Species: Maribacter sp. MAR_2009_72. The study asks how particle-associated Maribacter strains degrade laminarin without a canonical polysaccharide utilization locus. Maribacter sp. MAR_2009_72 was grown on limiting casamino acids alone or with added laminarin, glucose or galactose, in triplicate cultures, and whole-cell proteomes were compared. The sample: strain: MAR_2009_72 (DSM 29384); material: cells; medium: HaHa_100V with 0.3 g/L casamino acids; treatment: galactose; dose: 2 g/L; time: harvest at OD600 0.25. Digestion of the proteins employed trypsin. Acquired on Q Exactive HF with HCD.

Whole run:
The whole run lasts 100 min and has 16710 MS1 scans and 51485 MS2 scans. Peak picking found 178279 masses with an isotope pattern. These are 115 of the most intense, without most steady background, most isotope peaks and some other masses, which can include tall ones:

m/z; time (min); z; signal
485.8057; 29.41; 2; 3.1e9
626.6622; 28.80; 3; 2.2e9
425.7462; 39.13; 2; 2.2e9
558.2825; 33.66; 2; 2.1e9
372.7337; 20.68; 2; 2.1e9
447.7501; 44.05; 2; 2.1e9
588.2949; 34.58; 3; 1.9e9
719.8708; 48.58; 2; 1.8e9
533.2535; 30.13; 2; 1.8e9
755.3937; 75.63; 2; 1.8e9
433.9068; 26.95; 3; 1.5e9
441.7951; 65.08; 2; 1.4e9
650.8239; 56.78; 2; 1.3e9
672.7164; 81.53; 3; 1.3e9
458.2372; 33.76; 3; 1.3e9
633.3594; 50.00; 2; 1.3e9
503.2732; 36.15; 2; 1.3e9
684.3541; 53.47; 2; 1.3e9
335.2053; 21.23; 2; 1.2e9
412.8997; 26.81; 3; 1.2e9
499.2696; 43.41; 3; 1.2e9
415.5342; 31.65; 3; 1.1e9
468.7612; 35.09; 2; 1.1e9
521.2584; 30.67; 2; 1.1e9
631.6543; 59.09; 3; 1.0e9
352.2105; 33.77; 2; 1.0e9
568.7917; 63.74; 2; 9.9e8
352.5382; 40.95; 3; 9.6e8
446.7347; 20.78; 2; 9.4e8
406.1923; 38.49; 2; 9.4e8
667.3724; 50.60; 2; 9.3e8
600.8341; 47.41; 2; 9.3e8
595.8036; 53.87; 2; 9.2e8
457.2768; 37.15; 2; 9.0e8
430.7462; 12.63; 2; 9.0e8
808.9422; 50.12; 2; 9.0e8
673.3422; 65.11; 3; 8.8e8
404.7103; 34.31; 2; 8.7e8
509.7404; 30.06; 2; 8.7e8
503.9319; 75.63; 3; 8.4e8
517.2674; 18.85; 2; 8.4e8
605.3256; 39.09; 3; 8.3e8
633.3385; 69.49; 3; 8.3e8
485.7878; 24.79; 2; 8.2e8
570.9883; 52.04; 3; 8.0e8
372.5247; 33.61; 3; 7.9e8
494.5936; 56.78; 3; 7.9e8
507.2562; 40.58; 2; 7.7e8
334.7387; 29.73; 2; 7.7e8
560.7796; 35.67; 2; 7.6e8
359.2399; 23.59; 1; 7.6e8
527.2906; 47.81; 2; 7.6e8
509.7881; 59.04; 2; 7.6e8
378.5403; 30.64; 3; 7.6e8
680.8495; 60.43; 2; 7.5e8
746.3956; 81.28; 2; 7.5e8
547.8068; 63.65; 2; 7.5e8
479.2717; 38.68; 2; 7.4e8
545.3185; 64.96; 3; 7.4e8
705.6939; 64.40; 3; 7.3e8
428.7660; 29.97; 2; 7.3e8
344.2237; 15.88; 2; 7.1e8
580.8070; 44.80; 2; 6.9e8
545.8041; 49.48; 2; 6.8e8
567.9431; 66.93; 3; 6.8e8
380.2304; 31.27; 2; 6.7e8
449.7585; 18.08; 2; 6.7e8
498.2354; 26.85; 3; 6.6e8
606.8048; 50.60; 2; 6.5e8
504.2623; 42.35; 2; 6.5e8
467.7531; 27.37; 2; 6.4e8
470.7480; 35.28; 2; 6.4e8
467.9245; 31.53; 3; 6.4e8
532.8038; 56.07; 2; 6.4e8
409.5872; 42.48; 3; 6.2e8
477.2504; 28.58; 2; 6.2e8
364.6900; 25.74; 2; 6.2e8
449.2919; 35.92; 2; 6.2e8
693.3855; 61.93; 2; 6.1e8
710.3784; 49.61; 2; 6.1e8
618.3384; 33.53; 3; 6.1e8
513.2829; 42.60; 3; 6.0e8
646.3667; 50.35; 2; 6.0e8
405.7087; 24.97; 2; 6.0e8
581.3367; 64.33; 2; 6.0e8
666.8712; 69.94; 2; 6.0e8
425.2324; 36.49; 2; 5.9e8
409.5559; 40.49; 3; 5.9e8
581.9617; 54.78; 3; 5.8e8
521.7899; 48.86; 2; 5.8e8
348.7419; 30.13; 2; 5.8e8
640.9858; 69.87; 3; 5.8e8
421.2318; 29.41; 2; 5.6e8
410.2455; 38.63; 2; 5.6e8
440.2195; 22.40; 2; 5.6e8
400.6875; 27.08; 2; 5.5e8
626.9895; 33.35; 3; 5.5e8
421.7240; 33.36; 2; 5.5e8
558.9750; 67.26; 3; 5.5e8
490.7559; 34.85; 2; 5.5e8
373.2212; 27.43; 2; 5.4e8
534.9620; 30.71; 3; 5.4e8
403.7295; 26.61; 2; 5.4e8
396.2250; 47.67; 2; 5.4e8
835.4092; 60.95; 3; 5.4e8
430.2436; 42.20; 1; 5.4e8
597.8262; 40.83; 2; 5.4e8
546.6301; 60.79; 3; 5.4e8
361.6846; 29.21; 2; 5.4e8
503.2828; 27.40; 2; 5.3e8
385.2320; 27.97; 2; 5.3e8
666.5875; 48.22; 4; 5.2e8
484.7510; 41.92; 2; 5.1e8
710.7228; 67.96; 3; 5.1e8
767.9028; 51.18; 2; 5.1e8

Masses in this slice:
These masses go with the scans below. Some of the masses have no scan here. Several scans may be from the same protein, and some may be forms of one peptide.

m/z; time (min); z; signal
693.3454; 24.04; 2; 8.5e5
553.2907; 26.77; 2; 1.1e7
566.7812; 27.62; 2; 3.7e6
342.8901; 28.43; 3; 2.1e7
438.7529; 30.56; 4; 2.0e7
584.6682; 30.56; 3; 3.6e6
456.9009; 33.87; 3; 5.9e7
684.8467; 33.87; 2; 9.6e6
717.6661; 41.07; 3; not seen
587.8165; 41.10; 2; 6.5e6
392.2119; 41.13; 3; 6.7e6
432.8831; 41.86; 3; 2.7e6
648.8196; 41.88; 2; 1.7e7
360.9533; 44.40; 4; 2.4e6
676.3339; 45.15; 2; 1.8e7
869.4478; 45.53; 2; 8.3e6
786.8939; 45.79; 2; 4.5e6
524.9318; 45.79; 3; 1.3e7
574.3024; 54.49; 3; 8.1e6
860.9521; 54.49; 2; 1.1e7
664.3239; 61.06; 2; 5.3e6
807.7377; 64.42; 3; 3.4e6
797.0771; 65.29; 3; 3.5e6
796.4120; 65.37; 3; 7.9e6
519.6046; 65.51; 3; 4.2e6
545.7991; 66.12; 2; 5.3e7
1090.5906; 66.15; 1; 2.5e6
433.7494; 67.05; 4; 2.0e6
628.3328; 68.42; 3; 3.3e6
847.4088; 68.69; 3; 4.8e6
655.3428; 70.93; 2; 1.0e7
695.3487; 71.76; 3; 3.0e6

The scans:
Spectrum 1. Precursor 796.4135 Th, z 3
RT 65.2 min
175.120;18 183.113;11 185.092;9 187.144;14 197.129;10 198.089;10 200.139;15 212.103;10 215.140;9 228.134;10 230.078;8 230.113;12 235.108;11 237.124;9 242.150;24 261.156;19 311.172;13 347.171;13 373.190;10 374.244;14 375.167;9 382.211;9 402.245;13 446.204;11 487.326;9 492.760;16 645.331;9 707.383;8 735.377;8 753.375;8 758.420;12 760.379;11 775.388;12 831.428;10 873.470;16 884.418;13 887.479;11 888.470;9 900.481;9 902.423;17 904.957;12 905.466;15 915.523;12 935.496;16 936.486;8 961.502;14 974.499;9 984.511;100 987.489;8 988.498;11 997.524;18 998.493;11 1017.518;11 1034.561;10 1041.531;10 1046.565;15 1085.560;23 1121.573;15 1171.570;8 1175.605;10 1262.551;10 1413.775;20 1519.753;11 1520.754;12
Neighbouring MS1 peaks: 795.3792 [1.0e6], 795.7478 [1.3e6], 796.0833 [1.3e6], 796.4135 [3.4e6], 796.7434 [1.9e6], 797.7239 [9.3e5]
What it could be:
- QVTTDVSGNLSSLTPELQDINR (prob. 90%)
Peak annotations:
m/z 175.120: y1
m/z 402.245: y3
m/z 645.331: y5
m/z 758.420: y6
m/z 984.511: y8
m/z 492.760: y8^2+
m/z 1085.560: y9
m/z 228.134: b2
m/z 902.423: b9
m/z 1121.573: y21-17^2+
m/z 311.172: b3-18
m/z 884.418: b9-18
m/z 1171.570: b12-18
m/z 200.139: a2

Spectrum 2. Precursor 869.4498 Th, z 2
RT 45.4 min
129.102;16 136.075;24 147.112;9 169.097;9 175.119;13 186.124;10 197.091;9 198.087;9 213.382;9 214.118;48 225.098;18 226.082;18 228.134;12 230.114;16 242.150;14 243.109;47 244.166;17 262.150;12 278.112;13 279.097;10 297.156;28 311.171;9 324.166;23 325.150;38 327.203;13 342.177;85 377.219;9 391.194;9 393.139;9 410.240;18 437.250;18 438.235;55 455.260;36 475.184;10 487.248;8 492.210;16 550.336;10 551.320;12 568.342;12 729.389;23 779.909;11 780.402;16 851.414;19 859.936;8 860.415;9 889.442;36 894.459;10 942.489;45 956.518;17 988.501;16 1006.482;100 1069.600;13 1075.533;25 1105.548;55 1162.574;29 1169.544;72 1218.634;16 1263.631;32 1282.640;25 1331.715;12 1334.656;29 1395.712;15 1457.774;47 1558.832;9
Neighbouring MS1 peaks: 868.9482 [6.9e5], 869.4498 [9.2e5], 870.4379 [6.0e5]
What it could be:
- QNVLIYPEM(ox)SGTLQK selected as M+1 (prob. 99%)
Peak annotations:
m/z 147.112: y1
m/z 1006.482: y9
m/z 1169.544: y10
m/z 1282.640: y11
m/z 1395.712: y12
m/z 243.109: b2
m/z 342.177: b3
m/z 455.260: b4
m/z 568.342: b5
m/z 129.102: y1-18
m/z 942.489: y9-64
m/z 1105.548: y10-64
m/z 1218.634: y11-64
m/z 1331.715: y12-64
m/z 225.098: b2-18
m/z 226.082: b2-17
m/z 324.166: b3-18
m/z 325.150: b3-17
m/z 437.250: b4-18
m/z 438.235: b4-17
m/z 550.336: b5-18
m/z 551.320: b5-17
m/z 859.936: p-18^2+
m/z 186.124: internal-NV-28
m/z 214.118: internal-NV
m/z 242.150: internal-LQ
m/z 327.203: internal-NVL
m/z 393.139: internal-M(ox)SGT
m/z 136.075: immonium Y

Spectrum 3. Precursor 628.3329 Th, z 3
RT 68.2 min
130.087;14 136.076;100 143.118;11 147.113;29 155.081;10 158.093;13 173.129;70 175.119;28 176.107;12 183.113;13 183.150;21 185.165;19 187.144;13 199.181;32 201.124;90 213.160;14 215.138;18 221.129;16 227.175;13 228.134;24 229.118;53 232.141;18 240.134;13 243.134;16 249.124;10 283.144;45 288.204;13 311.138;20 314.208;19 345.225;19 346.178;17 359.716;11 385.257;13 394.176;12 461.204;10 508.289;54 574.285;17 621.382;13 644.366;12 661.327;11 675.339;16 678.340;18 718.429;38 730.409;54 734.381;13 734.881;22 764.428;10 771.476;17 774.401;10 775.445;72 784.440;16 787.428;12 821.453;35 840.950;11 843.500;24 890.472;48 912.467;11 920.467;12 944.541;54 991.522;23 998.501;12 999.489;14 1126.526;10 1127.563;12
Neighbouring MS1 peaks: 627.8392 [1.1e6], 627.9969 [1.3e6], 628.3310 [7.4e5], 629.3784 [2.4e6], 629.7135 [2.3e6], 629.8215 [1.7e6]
What it could be: no reliable match

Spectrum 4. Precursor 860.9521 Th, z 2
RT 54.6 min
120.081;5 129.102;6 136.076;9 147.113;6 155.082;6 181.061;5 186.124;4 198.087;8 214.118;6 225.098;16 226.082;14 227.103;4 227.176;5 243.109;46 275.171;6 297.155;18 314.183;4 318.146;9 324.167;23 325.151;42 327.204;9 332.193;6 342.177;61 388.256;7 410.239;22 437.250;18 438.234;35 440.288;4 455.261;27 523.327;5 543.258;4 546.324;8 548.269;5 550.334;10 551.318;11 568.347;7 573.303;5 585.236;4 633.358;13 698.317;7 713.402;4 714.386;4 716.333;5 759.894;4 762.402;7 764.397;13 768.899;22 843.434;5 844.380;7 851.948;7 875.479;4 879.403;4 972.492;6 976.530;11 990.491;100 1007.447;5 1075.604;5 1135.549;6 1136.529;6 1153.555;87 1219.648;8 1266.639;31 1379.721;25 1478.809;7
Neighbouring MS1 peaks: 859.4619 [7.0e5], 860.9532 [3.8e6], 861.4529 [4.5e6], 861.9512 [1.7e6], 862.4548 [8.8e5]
What it could be:
- QNVLIYPEMSGTLQK (prob. 99%)
Peak annotations:
m/z 147.113: y1
m/z 275.171: y2
m/z 388.256: y3
m/z 546.324: y5
m/z 633.358: y6
m/z 764.397: y7
m/z 990.491: y9
m/z 1153.555: y10
m/z 1266.639: y11
m/z 1379.721: y12
m/z 243.109: b2
m/z 342.177: b3
m/z 455.261: b4
m/z 568.347: b5
m/z 129.102: y1-18
m/z 1135.549: y10-18
m/z 1136.529: y10-17
m/z 225.098: b2-18
m/z 226.082: b2-17
m/z 324.167: b3-18
m/z 325.151: b3-17
m/z 437.250: b4-18
m/z 438.234: b4-17
m/z 550.334: b5-18
m/z 551.318: b5-17
m/z 713.402: b6-18
m/z 714.386: b6-17
m/z 314.183: a3
m/z 851.948: p-18^2+
m/z 186.124: internal-NV-28
m/z 214.118: internal-NV
m/z 227.103: internal-PE
m/z 227.176: internal-LI
m/z 327.204: internal-NVL
m/z 440.288: internal-NVLI
m/z 136.076: immonium Y
Probable co-eluting peptide: LAPGYGSVTLTLTDGQK, charge 2, m/z 860.96; its peaks: y3 332.193, y5 548.269, y7 762.402, y8 875.479, y9 976.530, y10 1075.604, y12 1219.648

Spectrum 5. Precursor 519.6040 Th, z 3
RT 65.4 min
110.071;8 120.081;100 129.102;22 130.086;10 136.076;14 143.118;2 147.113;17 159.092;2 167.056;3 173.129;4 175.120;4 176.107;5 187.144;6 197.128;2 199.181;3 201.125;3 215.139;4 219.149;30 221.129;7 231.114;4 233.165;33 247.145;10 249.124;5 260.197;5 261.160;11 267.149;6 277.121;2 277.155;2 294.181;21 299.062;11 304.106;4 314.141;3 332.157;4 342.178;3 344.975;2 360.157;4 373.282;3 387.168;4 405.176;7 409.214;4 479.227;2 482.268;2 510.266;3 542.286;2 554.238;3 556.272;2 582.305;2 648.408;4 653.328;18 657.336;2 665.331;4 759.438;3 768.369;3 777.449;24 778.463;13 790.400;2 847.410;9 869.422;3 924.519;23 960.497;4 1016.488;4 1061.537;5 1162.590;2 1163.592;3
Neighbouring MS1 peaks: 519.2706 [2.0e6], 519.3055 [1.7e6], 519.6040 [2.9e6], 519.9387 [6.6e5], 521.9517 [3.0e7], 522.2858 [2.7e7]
What it could be:
- VFFTTLGHPFDFK selected as M+1 (prob. 99%)
Peak annotations:
m/z 147.113: y1
m/z 294.181: y2
m/z 409.214: y3
m/z 556.272: y4
m/z 653.328: y5
m/z 790.400: y6
m/z 847.410: y7
m/z 960.497: y8
m/z 1061.537: y9
m/z 1162.590: y10
m/z 247.145: b2
m/z 129.102: y1-18
m/z 130.086: y1-17
m/z 277.155: y2-17
m/z 219.149: a2
m/z 187.144: internal-TL-28
m/z 197.128: internal-TL-18
m/z 215.139: internal-TL
m/z 221.129: internal-FT-28
m/z 231.114: internal-FT-18
m/z 249.124: internal-FT
m/z 360.157: internal-PFD
m/z 110.071: immonium H
m/z 120.081: immonium F
m/z 1163.592: y10 isotope

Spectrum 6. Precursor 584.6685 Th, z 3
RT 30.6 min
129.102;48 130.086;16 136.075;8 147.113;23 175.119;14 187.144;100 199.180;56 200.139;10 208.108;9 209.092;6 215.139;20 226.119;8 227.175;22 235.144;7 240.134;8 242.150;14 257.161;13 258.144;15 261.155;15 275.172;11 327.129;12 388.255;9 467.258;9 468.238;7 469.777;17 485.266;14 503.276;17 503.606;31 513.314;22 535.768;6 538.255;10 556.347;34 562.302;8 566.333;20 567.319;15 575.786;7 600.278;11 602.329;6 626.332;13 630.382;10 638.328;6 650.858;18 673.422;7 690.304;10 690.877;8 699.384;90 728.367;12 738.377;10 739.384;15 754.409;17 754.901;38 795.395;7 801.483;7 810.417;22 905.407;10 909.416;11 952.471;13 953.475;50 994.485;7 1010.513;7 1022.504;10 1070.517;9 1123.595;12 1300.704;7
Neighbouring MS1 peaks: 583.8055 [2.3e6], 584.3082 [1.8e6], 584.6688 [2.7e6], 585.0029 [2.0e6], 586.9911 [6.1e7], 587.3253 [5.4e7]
What it could be:
- LLQPPSKKDDIEIQK (prob. 99%)
Peak annotations:
m/z 147.113: y1
m/z 275.172: y2
m/z 388.255: y3
m/z 630.382: y5
m/z 602.329: y10^2+
m/z 1300.704: y11
m/z 650.858: y11^2+
m/z 699.384: y12^2+
m/z 227.175: b2
m/z 129.102: y1-18
m/z 130.086: y1-17
m/z 257.161: y2-18
m/z 258.144: y2-17
m/z 690.877: y12-17^2+
m/z 754.409: y13-18^2+
m/z 754.901: y13-17^2+
m/z 199.180: a2

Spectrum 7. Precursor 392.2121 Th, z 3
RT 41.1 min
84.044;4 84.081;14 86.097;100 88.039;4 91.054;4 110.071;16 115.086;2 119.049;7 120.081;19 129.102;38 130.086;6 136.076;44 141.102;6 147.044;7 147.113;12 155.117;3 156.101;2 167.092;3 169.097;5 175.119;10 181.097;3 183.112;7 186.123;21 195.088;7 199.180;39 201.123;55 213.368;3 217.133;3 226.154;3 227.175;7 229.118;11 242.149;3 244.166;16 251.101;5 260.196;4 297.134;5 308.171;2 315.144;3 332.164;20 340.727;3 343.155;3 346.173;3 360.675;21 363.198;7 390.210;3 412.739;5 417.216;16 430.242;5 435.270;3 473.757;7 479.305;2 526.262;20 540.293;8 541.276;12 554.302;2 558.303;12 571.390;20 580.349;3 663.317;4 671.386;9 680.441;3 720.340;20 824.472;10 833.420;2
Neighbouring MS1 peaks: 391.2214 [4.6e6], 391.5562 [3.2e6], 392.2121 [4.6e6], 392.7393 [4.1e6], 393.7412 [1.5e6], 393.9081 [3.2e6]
What it could be:
- DLILGHYSTR (prob. 99%)
Peak annotations:
m/z 175.119: y1
m/z 363.198: y3
m/z 526.262: y4
m/z 663.317: y5
m/z 332.164: y5^2+
m/z 720.340: y6
m/z 360.675: y6^2+
m/z 833.420: y7
m/z 417.216: y7^2+
m/z 473.757: y8^2+
m/z 229.118: b2
m/z 346.173: y3-17
m/z 88.039: a1
m/z 201.123: a2
m/z 167.092: internal-GH-28
m/z 195.088: internal-GH
m/z 199.180: internal-LI-28
m/z 227.175: internal-LI
m/z 251.101: internal-YS
m/z 308.171: internal-LGH
m/z 86.097: immonium L/I
m/z 110.071: immonium H
m/z 136.076: immonium Y

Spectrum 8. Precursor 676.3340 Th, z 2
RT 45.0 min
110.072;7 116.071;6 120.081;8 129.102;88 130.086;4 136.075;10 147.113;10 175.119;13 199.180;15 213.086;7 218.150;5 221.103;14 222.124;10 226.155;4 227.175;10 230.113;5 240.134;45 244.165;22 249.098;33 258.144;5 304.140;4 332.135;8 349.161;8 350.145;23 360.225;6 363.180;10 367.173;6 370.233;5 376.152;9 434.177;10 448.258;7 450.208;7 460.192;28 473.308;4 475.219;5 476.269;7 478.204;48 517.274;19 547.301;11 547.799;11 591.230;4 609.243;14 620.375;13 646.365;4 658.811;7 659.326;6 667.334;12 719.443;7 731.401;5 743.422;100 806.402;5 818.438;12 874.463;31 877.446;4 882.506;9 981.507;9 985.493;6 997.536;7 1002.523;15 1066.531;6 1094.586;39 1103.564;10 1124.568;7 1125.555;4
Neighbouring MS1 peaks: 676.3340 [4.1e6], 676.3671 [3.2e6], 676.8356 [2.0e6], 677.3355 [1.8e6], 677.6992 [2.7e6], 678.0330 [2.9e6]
What it could be:
- (pyro)-QHTQMPVALGMR (prob. 99%)
Peak annotations:
m/z 175.119: y1
m/z 363.180: y3
m/z 476.269: y4
m/z 547.301: y5
m/z 646.365: y6
m/z 743.422: y7
m/z 874.463: y8
m/z 1002.523: y9
m/z 1103.564: y10
m/z 249.098: b2
m/z 350.145: b3
m/z 478.204: b4
m/z 609.243: b5
m/z 985.493: y9-17
m/z 332.135: b3-18
m/z 460.192: b4-18
m/z 591.230: b5-18
m/z 221.103: a2
m/z 450.208: a4
m/z 667.334: p-18^2+
m/z 230.113: internal-TQ
m/z 349.161: internal-HTQ-18
m/z 367.173: internal-HTQ
m/z 110.072: immonium H

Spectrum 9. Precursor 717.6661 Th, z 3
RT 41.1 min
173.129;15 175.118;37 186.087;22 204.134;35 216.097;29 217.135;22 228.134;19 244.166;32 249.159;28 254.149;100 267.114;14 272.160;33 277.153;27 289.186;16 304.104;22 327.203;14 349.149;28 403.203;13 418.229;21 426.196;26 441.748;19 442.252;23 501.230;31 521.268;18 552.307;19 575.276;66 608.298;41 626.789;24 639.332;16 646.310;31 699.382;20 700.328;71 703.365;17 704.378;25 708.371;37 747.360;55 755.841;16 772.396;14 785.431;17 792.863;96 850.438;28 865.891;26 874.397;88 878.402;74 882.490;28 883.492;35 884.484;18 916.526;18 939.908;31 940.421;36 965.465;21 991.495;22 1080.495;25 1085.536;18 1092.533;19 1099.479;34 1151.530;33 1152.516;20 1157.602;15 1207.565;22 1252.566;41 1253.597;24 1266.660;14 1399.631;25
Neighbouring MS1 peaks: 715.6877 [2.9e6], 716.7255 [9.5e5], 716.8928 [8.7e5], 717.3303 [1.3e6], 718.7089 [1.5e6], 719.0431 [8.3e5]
What it could be: no confident match

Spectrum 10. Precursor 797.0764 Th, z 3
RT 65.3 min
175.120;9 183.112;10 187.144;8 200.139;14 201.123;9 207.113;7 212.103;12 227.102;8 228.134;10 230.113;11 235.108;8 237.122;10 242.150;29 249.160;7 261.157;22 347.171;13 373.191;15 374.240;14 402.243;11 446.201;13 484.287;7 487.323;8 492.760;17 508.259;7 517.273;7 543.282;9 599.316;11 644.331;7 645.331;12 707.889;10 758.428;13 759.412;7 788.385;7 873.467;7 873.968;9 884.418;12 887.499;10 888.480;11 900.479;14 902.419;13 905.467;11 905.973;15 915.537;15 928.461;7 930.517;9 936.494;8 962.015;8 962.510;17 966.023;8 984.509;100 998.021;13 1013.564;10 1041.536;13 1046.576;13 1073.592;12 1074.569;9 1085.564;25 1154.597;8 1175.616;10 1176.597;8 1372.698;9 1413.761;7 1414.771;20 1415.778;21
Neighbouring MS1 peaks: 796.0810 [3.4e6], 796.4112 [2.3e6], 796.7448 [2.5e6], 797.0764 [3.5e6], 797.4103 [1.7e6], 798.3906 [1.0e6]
What it could be:
- QVTTDVSGNLSSLTPELQDINR selected as M+2 (prob. 99%)
Peak annotations:
m/z 175.120: y1
m/z 402.243: y3
m/z 517.273: y4
m/z 645.331: y5
m/z 758.428: y6
m/z 984.509: y8
m/z 492.760: y8^2+
m/z 1085.564: y9
m/z 543.282: y9^2+
m/z 1372.698: y12
m/z 228.134: b2
m/z 644.331: b6
m/z 788.385: b8
m/z 902.419: b9
m/z 884.418: b9-18
m/z 200.139: a2

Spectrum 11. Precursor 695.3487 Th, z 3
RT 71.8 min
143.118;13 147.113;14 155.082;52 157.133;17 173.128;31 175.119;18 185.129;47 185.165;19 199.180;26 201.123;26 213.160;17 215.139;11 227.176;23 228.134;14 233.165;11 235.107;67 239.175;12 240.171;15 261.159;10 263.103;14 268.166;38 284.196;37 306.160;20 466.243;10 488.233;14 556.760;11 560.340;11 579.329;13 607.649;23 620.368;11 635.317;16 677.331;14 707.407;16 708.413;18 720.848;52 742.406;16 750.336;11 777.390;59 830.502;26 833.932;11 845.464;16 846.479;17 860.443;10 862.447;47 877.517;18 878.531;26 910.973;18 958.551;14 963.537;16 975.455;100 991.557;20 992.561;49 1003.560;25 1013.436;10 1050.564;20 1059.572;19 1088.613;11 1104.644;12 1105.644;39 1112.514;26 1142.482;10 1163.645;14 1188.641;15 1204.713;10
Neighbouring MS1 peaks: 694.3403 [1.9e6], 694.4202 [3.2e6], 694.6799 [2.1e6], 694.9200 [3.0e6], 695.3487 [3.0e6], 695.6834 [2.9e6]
What it could be:
- DFPGILSAGLHPENLSEMR selected as M+1 (prob. 99%)
Peak annotations:
m/z 175.119: y1
m/z 306.160: y2
m/z 635.317: y5
m/z 975.455: y8
m/z 488.233: y8^2+
m/z 1112.514: y9
m/z 556.760: y9^2+
m/z 677.331: y12^2+
m/z 720.848: y13^2+
m/z 777.390: y14^2+
m/z 833.932: y15^2+
m/z 862.447: y16^2+
m/z 910.973: y17^2+
m/z 607.649: y17^3+
m/z 263.103: b2
m/z 235.107: a2
m/z 268.166: internal-PGI
m/z 284.196: internal-GIL

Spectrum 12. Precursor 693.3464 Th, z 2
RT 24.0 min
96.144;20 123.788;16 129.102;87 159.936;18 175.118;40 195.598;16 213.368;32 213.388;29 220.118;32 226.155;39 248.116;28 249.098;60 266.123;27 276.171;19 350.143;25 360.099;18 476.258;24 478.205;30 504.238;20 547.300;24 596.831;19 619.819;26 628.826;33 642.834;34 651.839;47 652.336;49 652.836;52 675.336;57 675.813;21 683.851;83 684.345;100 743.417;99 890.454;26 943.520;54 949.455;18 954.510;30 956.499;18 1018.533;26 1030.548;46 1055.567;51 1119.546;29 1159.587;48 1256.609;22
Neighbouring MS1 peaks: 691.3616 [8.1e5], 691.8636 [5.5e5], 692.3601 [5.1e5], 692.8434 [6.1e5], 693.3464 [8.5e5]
What it could be:
- QHTQM(ox)PVALGMR selected as M+1 (prob. 99%)
Peak annotations:
m/z 175.118: y1
m/z 476.258: y4
m/z 547.300: y5
m/z 743.417: y7
m/z 890.454: y8
m/z 1018.533: y9
m/z 1119.546: y10
m/z 1256.609: y11
m/z 628.826: y11^2+
m/z 266.123: b2
m/z 954.510: y9-64
m/z 1055.567: y10-64
m/z 619.819: y11-18^2+
m/z 248.116: b2-18
m/z 249.098: b2-17
m/z 350.143: b3-17
m/z 478.205: b4-17
m/z 683.851: p-18^2+
m/z 684.345: p-17^2+

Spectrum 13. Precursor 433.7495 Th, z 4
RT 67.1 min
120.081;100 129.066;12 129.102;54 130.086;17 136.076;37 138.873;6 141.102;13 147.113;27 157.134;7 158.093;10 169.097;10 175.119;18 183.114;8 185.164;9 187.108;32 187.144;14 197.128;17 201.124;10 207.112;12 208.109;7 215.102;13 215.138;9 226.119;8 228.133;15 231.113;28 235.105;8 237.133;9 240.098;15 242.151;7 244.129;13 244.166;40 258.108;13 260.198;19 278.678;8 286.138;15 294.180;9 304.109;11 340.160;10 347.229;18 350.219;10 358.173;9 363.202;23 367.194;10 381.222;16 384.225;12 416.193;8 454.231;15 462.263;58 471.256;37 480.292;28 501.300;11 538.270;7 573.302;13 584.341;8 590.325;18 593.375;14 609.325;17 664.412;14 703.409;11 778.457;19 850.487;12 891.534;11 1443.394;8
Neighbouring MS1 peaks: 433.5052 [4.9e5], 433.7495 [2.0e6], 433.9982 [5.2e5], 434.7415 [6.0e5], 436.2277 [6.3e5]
What it could be:
- DKNLLEQLNAIVHPK (prob. 99%)
Peak annotations:
m/z 147.113: y1
m/z 244.166: y2
m/z 381.222: y3
m/z 480.292: y4
m/z 593.375: y5
m/z 664.412: y6
m/z 778.457: y7
m/z 891.534: y8
m/z 244.129: b2
m/z 358.173: b3
m/z 471.256: b4
m/z 584.341: b5
m/z 129.102: y1-18
m/z 130.086: y1-17
m/z 226.119: b2-18
m/z 340.160: b3-18
m/z 454.231: b4-17
m/z 350.219: internal-IVH

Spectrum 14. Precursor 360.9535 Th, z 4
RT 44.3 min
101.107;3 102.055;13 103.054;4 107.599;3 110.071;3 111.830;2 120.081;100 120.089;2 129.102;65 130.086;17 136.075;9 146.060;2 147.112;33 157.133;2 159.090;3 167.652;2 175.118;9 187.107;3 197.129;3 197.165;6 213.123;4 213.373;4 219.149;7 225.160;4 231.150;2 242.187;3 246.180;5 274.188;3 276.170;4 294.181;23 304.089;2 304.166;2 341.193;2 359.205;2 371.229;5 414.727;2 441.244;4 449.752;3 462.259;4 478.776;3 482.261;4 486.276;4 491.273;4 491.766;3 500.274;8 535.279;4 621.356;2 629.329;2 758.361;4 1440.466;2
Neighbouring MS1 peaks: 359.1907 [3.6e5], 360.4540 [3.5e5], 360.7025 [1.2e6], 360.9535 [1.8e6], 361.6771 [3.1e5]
What it could be:
- KIEELRETFFK selected as M+1 (prob. 99%)
Peak annotations:
m/z 147.112: y1
m/z 294.181: y2
m/z 441.244: y3
m/z 535.279: y8^2+
m/z 242.187: b2
m/z 371.229: b3
m/z 500.274: b4
m/z 449.752: b7^2+
m/z 129.102: y1-18
m/z 130.086: y1-17
m/z 276.170: y2-18
m/z 462.259: y7-17^2+
m/z 225.160: b2-17
m/z 482.261: b4-18
m/z 491.273: b8-18^2+
m/z 491.766: b8-17^2+
m/z 101.107: a1
m/z 102.055: immonium E
m/z 120.081: immonium F

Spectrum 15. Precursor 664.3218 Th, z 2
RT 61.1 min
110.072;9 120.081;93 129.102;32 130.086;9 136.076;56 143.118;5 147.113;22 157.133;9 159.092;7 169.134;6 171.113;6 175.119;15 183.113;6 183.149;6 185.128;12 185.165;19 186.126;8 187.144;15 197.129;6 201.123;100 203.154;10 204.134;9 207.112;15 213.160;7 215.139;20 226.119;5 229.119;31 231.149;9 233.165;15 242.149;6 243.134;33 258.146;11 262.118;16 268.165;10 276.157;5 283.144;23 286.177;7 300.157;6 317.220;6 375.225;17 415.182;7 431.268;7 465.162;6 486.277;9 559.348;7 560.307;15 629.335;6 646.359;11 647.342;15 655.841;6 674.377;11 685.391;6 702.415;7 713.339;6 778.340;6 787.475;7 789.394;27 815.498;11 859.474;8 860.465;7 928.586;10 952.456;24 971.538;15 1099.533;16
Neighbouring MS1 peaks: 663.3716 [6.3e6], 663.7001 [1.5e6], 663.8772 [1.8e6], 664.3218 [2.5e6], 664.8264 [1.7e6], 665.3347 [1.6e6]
What it could be:
- DIFYDDAIVEK (prob. 99%)
Peak annotations:
m/z 147.113: y1
m/z 276.157: y2
m/z 375.225: y3
m/z 559.348: y5
m/z 674.377: y6
m/z 789.394: y7
m/z 952.456: y8
m/z 1099.533: y9
m/z 229.119: b2
m/z 129.102: y1-18
m/z 130.086: y1-17
m/z 258.146: y2-18
m/z 201.123: a2
m/z 185.165: internal-IV-28
m/z 213.160: internal-IV
m/z 300.157: internal-DAI
m/z 415.182: internal-DDAI
m/z 465.162: internal-YDDA
m/z 120.081: immonium F
m/z 136.076: immonium Y
Probable co-eluting peptide: LATLLIQSGIIGK, charge 2, m/z 663.92; its peaks: b2 185.128, y2 204.134, b3 286.177, y3 317.220, y7 702.415, y8 815.498, y9 928.586

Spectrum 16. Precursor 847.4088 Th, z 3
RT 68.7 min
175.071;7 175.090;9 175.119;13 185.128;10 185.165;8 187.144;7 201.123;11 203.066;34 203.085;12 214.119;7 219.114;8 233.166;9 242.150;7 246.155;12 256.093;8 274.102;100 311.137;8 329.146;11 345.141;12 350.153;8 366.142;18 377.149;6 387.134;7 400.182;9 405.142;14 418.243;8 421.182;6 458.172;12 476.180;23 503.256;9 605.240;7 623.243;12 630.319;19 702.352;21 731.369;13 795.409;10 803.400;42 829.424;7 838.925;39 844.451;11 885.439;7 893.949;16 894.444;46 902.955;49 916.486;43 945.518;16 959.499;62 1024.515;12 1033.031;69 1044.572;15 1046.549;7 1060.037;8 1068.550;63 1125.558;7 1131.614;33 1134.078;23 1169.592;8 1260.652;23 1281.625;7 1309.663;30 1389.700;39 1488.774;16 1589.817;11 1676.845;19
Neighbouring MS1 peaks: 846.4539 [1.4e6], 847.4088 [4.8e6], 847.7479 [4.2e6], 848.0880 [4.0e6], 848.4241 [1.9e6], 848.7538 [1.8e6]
What it could be:
- SDAMAFIQSTVEESKLTAQQEAR (prob. 90%)
Peak annotations:
m/z 175.119: y1
m/z 246.155: y2
m/z 503.256: y4
m/z 702.352: y6
m/z 803.400: y7
m/z 916.486: y8
m/z 1044.572: y9
m/z 1131.614: y10
m/z 1260.652: y11
m/z 1389.700: y12
m/z 1488.774: y13
m/z 1589.817: y14
m/z 795.409: y14^2+
m/z 1676.845: y15
m/z 838.925: y15^2+
m/z 902.955: y16^2+
m/z 959.499: y17^2+
m/z 1033.031: y18^2+
m/z 1068.550: y19^2+
m/z 1134.078: y20^2+
m/z 1169.592: y21^2+
m/z 203.066: b2
m/z 274.102: b3
m/z 405.142: b4
m/z 476.180: b5
m/z 623.243: b6
m/z 893.949: y16-18^2+
m/z 894.444: y16-17^2+
m/z 1024.515: y18-17^2+
m/z 1060.037: y19-17^2+
m/z 1125.558: y20-17^2+
m/z 256.093: b3-18
m/z 387.134: b4-18
m/z 458.172: b5-18
m/z 605.240: b6-18
m/z 175.071: a2
m/z 377.149: a4
m/z 175.090: internal-AM-28
m/z 201.123: internal-TV
m/z 203.085: internal-AM
m/z 219.114: internal-AF
m/z 242.150: internal-IQ
m/z 311.137: internal-QEA-18
m/z 329.146: internal-QEA
m/z 350.153: internal-MAF

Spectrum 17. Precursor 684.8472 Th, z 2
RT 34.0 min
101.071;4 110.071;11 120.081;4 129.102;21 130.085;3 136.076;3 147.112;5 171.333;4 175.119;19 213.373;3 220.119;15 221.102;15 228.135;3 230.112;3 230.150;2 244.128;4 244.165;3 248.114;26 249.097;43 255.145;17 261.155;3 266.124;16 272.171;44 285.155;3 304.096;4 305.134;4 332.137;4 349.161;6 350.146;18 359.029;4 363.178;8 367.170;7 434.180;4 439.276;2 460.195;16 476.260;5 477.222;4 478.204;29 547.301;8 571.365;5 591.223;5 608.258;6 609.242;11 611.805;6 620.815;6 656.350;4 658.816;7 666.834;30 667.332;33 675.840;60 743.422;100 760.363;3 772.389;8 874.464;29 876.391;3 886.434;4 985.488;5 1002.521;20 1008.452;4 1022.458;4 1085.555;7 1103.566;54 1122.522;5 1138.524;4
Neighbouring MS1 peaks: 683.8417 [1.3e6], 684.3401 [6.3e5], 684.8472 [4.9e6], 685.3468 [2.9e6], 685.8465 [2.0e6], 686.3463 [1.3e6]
Compared with scan 8, the neutral mass is about 17.03 Da heavier. Shared peaks include that scan's y1, y3, y4, y5, y7, y8, y9 and y10. Moved by the same mass: scan 8's b2 to 266.124, b3 to 367.170.
What it could be:
- QHTQMPVALGMR (prob. 99%)
Peak annotations:
m/z 175.119: y1
m/z 363.178: y3
m/z 476.260: y4
m/z 547.301: y5
m/z 743.422: y7
m/z 874.464: y8
m/z 1002.521: y9
m/z 1103.566: y10
m/z 620.815: y11^2+
m/z 266.124: b2
m/z 367.170: b3
m/z 985.488: y9-17
m/z 1085.555: y10-18
m/z 611.805: y11-18^2+
m/z 248.114: b2-18
m/z 249.097: b2-17
m/z 349.161: b3-18
m/z 350.146: b3-17
m/z 477.222: b4-18
m/z 478.204: b4-17
m/z 608.258: b5-18
m/z 609.242: b5-17
m/z 876.391: b8-17
m/z 101.071: a1
m/z 675.840: p-18^2+
m/z 230.112: internal-TQ
m/z 110.071: immonium H

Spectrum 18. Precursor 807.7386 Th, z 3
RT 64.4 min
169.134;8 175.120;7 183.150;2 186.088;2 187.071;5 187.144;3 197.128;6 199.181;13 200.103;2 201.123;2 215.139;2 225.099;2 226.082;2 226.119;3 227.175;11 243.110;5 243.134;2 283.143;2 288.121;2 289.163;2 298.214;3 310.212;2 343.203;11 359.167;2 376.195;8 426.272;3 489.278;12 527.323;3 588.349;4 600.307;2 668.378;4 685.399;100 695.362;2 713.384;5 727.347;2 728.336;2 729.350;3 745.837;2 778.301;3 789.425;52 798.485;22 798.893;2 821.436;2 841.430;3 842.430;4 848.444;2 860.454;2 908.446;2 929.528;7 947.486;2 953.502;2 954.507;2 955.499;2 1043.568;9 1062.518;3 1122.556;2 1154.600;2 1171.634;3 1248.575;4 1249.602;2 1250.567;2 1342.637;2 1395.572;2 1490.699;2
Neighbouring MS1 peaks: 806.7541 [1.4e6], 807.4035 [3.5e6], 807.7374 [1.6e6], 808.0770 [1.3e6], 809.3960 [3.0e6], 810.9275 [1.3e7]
What it could be:
- IIAQTGEFSDGEQNMLPVLSNR selected as M+2 (prob. 99%)
Peak annotations:
m/z 175.120: y1
m/z 289.163: y2
m/z 376.195: y3
m/z 489.278: y4
m/z 588.349: y5
m/z 685.399: y6
m/z 343.203: y6^2+
m/z 798.485: y7
m/z 929.528: y8
m/z 1043.568: y9
m/z 1171.634: y10
m/z 227.175: b2
m/z 298.214: b3
m/z 426.272: b4
m/z 527.323: b5
m/z 713.384: b7
m/z 860.454: b8
m/z 947.486: b9
m/z 1062.518: b10
m/z 1248.575: b12
m/z 359.167: y3-17
m/z 668.378: y6-17
m/z 1154.600: y10-17
m/z 199.181: a2
m/z 169.134: internal-PV-28
m/z 187.071: internal-GE
m/z 197.128: internal-PV
m/z 200.103: internal-AQ
m/z 201.123: internal-LS
m/z 243.110: internal-QN
m/z 288.121: internal-TGE
m/z 310.212: internal-LPV

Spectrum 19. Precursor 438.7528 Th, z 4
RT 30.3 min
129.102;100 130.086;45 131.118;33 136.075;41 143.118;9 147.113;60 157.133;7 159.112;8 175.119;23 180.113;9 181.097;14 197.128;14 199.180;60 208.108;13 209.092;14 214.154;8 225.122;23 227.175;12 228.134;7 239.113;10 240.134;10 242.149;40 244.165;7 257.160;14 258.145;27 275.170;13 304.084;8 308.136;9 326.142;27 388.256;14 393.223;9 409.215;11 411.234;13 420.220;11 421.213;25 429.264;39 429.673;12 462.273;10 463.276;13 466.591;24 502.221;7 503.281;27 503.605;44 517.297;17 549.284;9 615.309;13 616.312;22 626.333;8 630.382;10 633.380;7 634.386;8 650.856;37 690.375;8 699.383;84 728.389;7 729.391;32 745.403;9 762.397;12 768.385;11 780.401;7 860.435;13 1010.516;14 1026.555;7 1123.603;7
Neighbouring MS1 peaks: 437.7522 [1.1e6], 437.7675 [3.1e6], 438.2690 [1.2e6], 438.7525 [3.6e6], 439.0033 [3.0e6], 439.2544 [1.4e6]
The same neutral mass as scan 6, at another charge and at about the same time. Recurring here: scan 6's b2, y1, y2, y3, y5, y11^2+ and y12^2+.
What it could be:
- LLQPPSKKDDIEIQK (prob. 99%)
Peak annotations:
m/z 147.113: y1
m/z 275.170: y2
m/z 388.256: y3
m/z 517.297: y4
m/z 630.382: y5
m/z 745.403: y6
m/z 860.435: y7
m/z 650.856: y11^2+
m/z 699.383: y12^2+
m/z 466.591: y12^3+
m/z 227.175: b2
m/z 129.102: y1-18
m/z 130.086: y1-17
m/z 257.160: y2-18
m/z 258.145: y2-17
m/z 728.389: y6-17
m/z 690.375: y12-18^2+
m/z 199.180: a2

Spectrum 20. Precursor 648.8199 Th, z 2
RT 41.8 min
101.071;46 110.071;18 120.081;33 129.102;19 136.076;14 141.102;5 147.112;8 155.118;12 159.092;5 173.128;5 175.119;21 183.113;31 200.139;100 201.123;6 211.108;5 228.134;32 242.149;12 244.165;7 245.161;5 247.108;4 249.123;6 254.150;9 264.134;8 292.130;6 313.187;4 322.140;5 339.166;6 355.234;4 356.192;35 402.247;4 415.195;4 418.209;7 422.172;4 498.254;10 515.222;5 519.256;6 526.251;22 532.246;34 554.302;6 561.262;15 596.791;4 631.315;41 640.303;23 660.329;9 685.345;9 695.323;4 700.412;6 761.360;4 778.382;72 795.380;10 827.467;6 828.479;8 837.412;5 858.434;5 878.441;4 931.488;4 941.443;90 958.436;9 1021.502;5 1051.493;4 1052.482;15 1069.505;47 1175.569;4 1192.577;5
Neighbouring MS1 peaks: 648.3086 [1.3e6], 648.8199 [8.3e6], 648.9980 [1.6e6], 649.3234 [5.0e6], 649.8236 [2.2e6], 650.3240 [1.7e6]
What it could be:
- NLQYFVNNER (prob. 99%)
Peak annotations:
m/z 175.119: y1
m/z 418.209: y3
m/z 532.246: y4
m/z 631.315: y5
m/z 778.382: y6
m/z 941.443: y7
m/z 1069.505: y8
m/z 228.134: b2
m/z 356.192: b3
m/z 519.256: b4
m/z 515.222: y4-17
m/z 761.360: y6-17
m/z 1051.493: y8-18
m/z 1052.482: y8-17
m/z 526.251: y8-18^2+
m/z 211.108: b2-17
m/z 339.166: b3-17
m/z 200.139: a2
m/z 640.303: p-17^2+
m/z 242.149: internal-LQ
m/z 264.134: internal-QY-28
m/z 292.130: internal-QY
m/z 101.071: immonium Q
m/z 120.081: immonium F
m/z 136.076: immonium Y

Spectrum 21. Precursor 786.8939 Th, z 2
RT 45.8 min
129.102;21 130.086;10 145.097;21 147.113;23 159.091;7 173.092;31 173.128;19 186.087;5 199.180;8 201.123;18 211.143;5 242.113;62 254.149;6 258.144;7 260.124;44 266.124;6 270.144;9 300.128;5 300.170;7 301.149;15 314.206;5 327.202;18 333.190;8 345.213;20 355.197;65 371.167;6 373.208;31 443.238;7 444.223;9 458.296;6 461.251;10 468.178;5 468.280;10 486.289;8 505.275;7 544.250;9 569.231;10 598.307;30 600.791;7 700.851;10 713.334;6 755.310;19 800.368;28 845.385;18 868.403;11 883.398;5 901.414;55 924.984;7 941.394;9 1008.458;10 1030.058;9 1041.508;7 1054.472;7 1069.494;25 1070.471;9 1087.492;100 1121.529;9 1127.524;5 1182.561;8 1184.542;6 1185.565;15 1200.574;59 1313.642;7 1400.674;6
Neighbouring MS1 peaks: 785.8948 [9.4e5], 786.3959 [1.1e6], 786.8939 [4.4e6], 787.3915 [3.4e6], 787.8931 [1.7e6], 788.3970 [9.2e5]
What it could be:
- TASIIWTSDHQWK (prob. 99%)
Peak annotations:
m/z 147.113: y1
m/z 333.190: y2
m/z 461.251: y3
m/z 598.307: y4
m/z 713.334: y5
m/z 800.368: y6
m/z 901.414: y7
m/z 1087.492: y8
m/z 544.250: y8^2+
m/z 1200.574: y9
m/z 600.791: y9^2+
m/z 700.851: y11^2+
m/z 173.092: b2
m/z 260.124: b3
m/z 373.208: b4
m/z 486.289: b5
m/z 129.102: y1-18
m/z 130.086: y1-17
m/z 443.238: y3-18
m/z 444.223: y3-17
m/z 883.398: y7-18
m/z 1069.494: y8-18
m/z 1070.471: y8-17
m/z 1182.561: y9-18
m/z 242.113: b3-18
m/z 355.197: b4-18
m/z 468.280: b5-18
m/z 145.097: a2
m/z 345.213: a4
m/z 458.296: a5
m/z 173.128: internal-SI-28
m/z 201.123: internal-SI
m/z 266.124: internal-HQ
m/z 300.170: internal-IW
m/z 314.206: internal-SII
m/z 159.091: immonium W
Probable co-eluting peptide: ANNAIIGGEGNGGIIYPESHYGR, charge 3, m/z 787.05; its peaks: b2 186.087, b3 300.128, b4 371.167, y7 845.385, y9 1121.529

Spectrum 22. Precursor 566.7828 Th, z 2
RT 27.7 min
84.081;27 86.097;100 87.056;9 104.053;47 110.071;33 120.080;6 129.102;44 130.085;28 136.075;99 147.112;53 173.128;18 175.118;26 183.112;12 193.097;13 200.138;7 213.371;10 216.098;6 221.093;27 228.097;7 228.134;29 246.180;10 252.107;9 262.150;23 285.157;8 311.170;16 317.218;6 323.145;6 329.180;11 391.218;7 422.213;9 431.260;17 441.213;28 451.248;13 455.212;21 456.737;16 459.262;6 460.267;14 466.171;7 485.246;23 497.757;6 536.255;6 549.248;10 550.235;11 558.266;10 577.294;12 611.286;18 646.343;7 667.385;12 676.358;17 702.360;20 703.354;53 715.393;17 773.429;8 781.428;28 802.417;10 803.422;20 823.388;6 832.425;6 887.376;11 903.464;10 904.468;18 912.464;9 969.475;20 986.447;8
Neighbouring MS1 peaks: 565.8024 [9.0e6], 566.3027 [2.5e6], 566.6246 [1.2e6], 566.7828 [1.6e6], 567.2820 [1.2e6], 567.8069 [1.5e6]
What it could be:
- YGMNVHNAVK (prob. 99%)
Peak annotations:
m/z 147.112: y1
m/z 246.180: y2
m/z 317.218: y3
m/z 431.260: y4
m/z 667.385: y6
m/z 781.428: y7
m/z 391.218: y7^2+
m/z 912.464: y8
m/z 456.737: y8^2+
m/z 969.475: y9
m/z 485.246: y9^2+
m/z 221.093: b2
m/z 466.171: b4
m/z 887.376: b8
m/z 986.447: b9
m/z 129.102: y1-18
m/z 130.085: y1-17
m/z 193.097: a2
m/z 558.266: p-17^2+
m/z 252.107: internal-HN
m/z 285.157: internal-NAV
m/z 323.145: internal-HNA
m/z 422.213: internal-VHNA
m/z 84.081: immonium K-17
m/z 87.056: immonium N
m/z 104.053: immonium M
m/z 110.071: immonium H
m/z 136.075: immonium Y

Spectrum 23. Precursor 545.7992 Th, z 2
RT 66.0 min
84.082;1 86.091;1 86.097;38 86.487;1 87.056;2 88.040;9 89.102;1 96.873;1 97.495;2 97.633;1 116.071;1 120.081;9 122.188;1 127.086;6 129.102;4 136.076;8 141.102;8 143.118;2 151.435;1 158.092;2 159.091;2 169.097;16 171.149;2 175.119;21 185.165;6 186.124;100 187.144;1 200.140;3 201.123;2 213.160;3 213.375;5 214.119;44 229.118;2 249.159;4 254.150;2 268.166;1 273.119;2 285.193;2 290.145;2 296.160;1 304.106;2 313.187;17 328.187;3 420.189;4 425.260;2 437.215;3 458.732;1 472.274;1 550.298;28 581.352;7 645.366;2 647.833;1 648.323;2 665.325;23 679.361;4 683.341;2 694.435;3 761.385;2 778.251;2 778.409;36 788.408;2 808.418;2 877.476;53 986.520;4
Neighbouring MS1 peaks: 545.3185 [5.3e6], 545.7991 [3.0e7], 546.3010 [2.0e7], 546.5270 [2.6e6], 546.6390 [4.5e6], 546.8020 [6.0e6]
What it could be:
- NVVIDIFDR (prob. 99%)
Peak annotations:
m/z 175.119: y1
m/z 290.145: y2
m/z 437.215: y3
m/z 550.298: y4
m/z 665.325: y5
m/z 778.409: y6
m/z 877.476: y7
m/z 214.119: b2
m/z 313.187: b3
m/z 158.092: y1-17
m/z 273.119: y2-17
m/z 420.189: y3-17
m/z 761.385: y6-17
m/z 296.160: b3-17
m/z 87.056: a1
m/z 186.124: a2
m/z 285.193: a3
m/z 185.165: internal-VI-28
m/z 201.123: internal-ID-28
m/z 213.160: internal-VI
m/z 229.118: internal-ID
m/z 328.187: internal-VID
m/z 86.097: immonium L/I
m/z 88.040: immonium D
m/z 120.081: immonium F

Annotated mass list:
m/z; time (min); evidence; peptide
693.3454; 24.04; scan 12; QHTQM(ox)PVALGMR selected as M+1
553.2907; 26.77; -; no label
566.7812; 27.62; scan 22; YGMNVHNAVK
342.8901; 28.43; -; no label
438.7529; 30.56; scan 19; LLQPPSKKDDIEIQK
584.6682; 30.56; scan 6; LLQPPSKKDDIEIQK
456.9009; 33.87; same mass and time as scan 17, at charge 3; QHTQMPVALGMR
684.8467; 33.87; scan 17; QHTQMPVALGMR
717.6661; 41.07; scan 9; no label
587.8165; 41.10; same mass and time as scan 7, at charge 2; DLILGHYSTR
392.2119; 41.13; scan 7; DLILGHYSTR
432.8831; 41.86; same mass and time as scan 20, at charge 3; NLQYFVNNER
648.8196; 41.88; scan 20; NLQYFVNNER
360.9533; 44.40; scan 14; KIEELRETFFK selected as M+1
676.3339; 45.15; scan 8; (pyro)-QHTQMPVALGMR
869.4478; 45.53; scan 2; QNVLIYPEM(ox)SGTLQK selected as M+1
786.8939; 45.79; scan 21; TASIIWTSDHQWK
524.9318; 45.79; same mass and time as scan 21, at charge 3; TASIIWTSDHQWK
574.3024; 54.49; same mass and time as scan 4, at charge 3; QNVLIYPEMSGTLQK
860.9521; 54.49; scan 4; QNVLIYPEMSGTLQK
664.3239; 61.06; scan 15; DIFYDDAIVEK
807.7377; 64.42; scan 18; IIAQTGEFSDGEQNMLPVLSNR selected as M+2
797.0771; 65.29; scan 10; QVTTDVSGNLSSLTPELQDINR selected as M+2
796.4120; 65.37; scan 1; QVTTDVSGNLSSLTPELQDINR
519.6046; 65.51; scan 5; VFFTTLGHPFDFK selected as M+1
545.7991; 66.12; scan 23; NVVIDIFDR
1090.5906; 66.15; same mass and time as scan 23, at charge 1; NVVIDIFDR
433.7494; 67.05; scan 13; DKNLLEQLNAIVHPK
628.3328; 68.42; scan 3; no label
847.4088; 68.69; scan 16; SDAMAFIQSTVEESKLTAQQEAR
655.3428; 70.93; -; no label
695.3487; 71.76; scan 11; DFPGILSAGLHPENLSEMR selected as M+1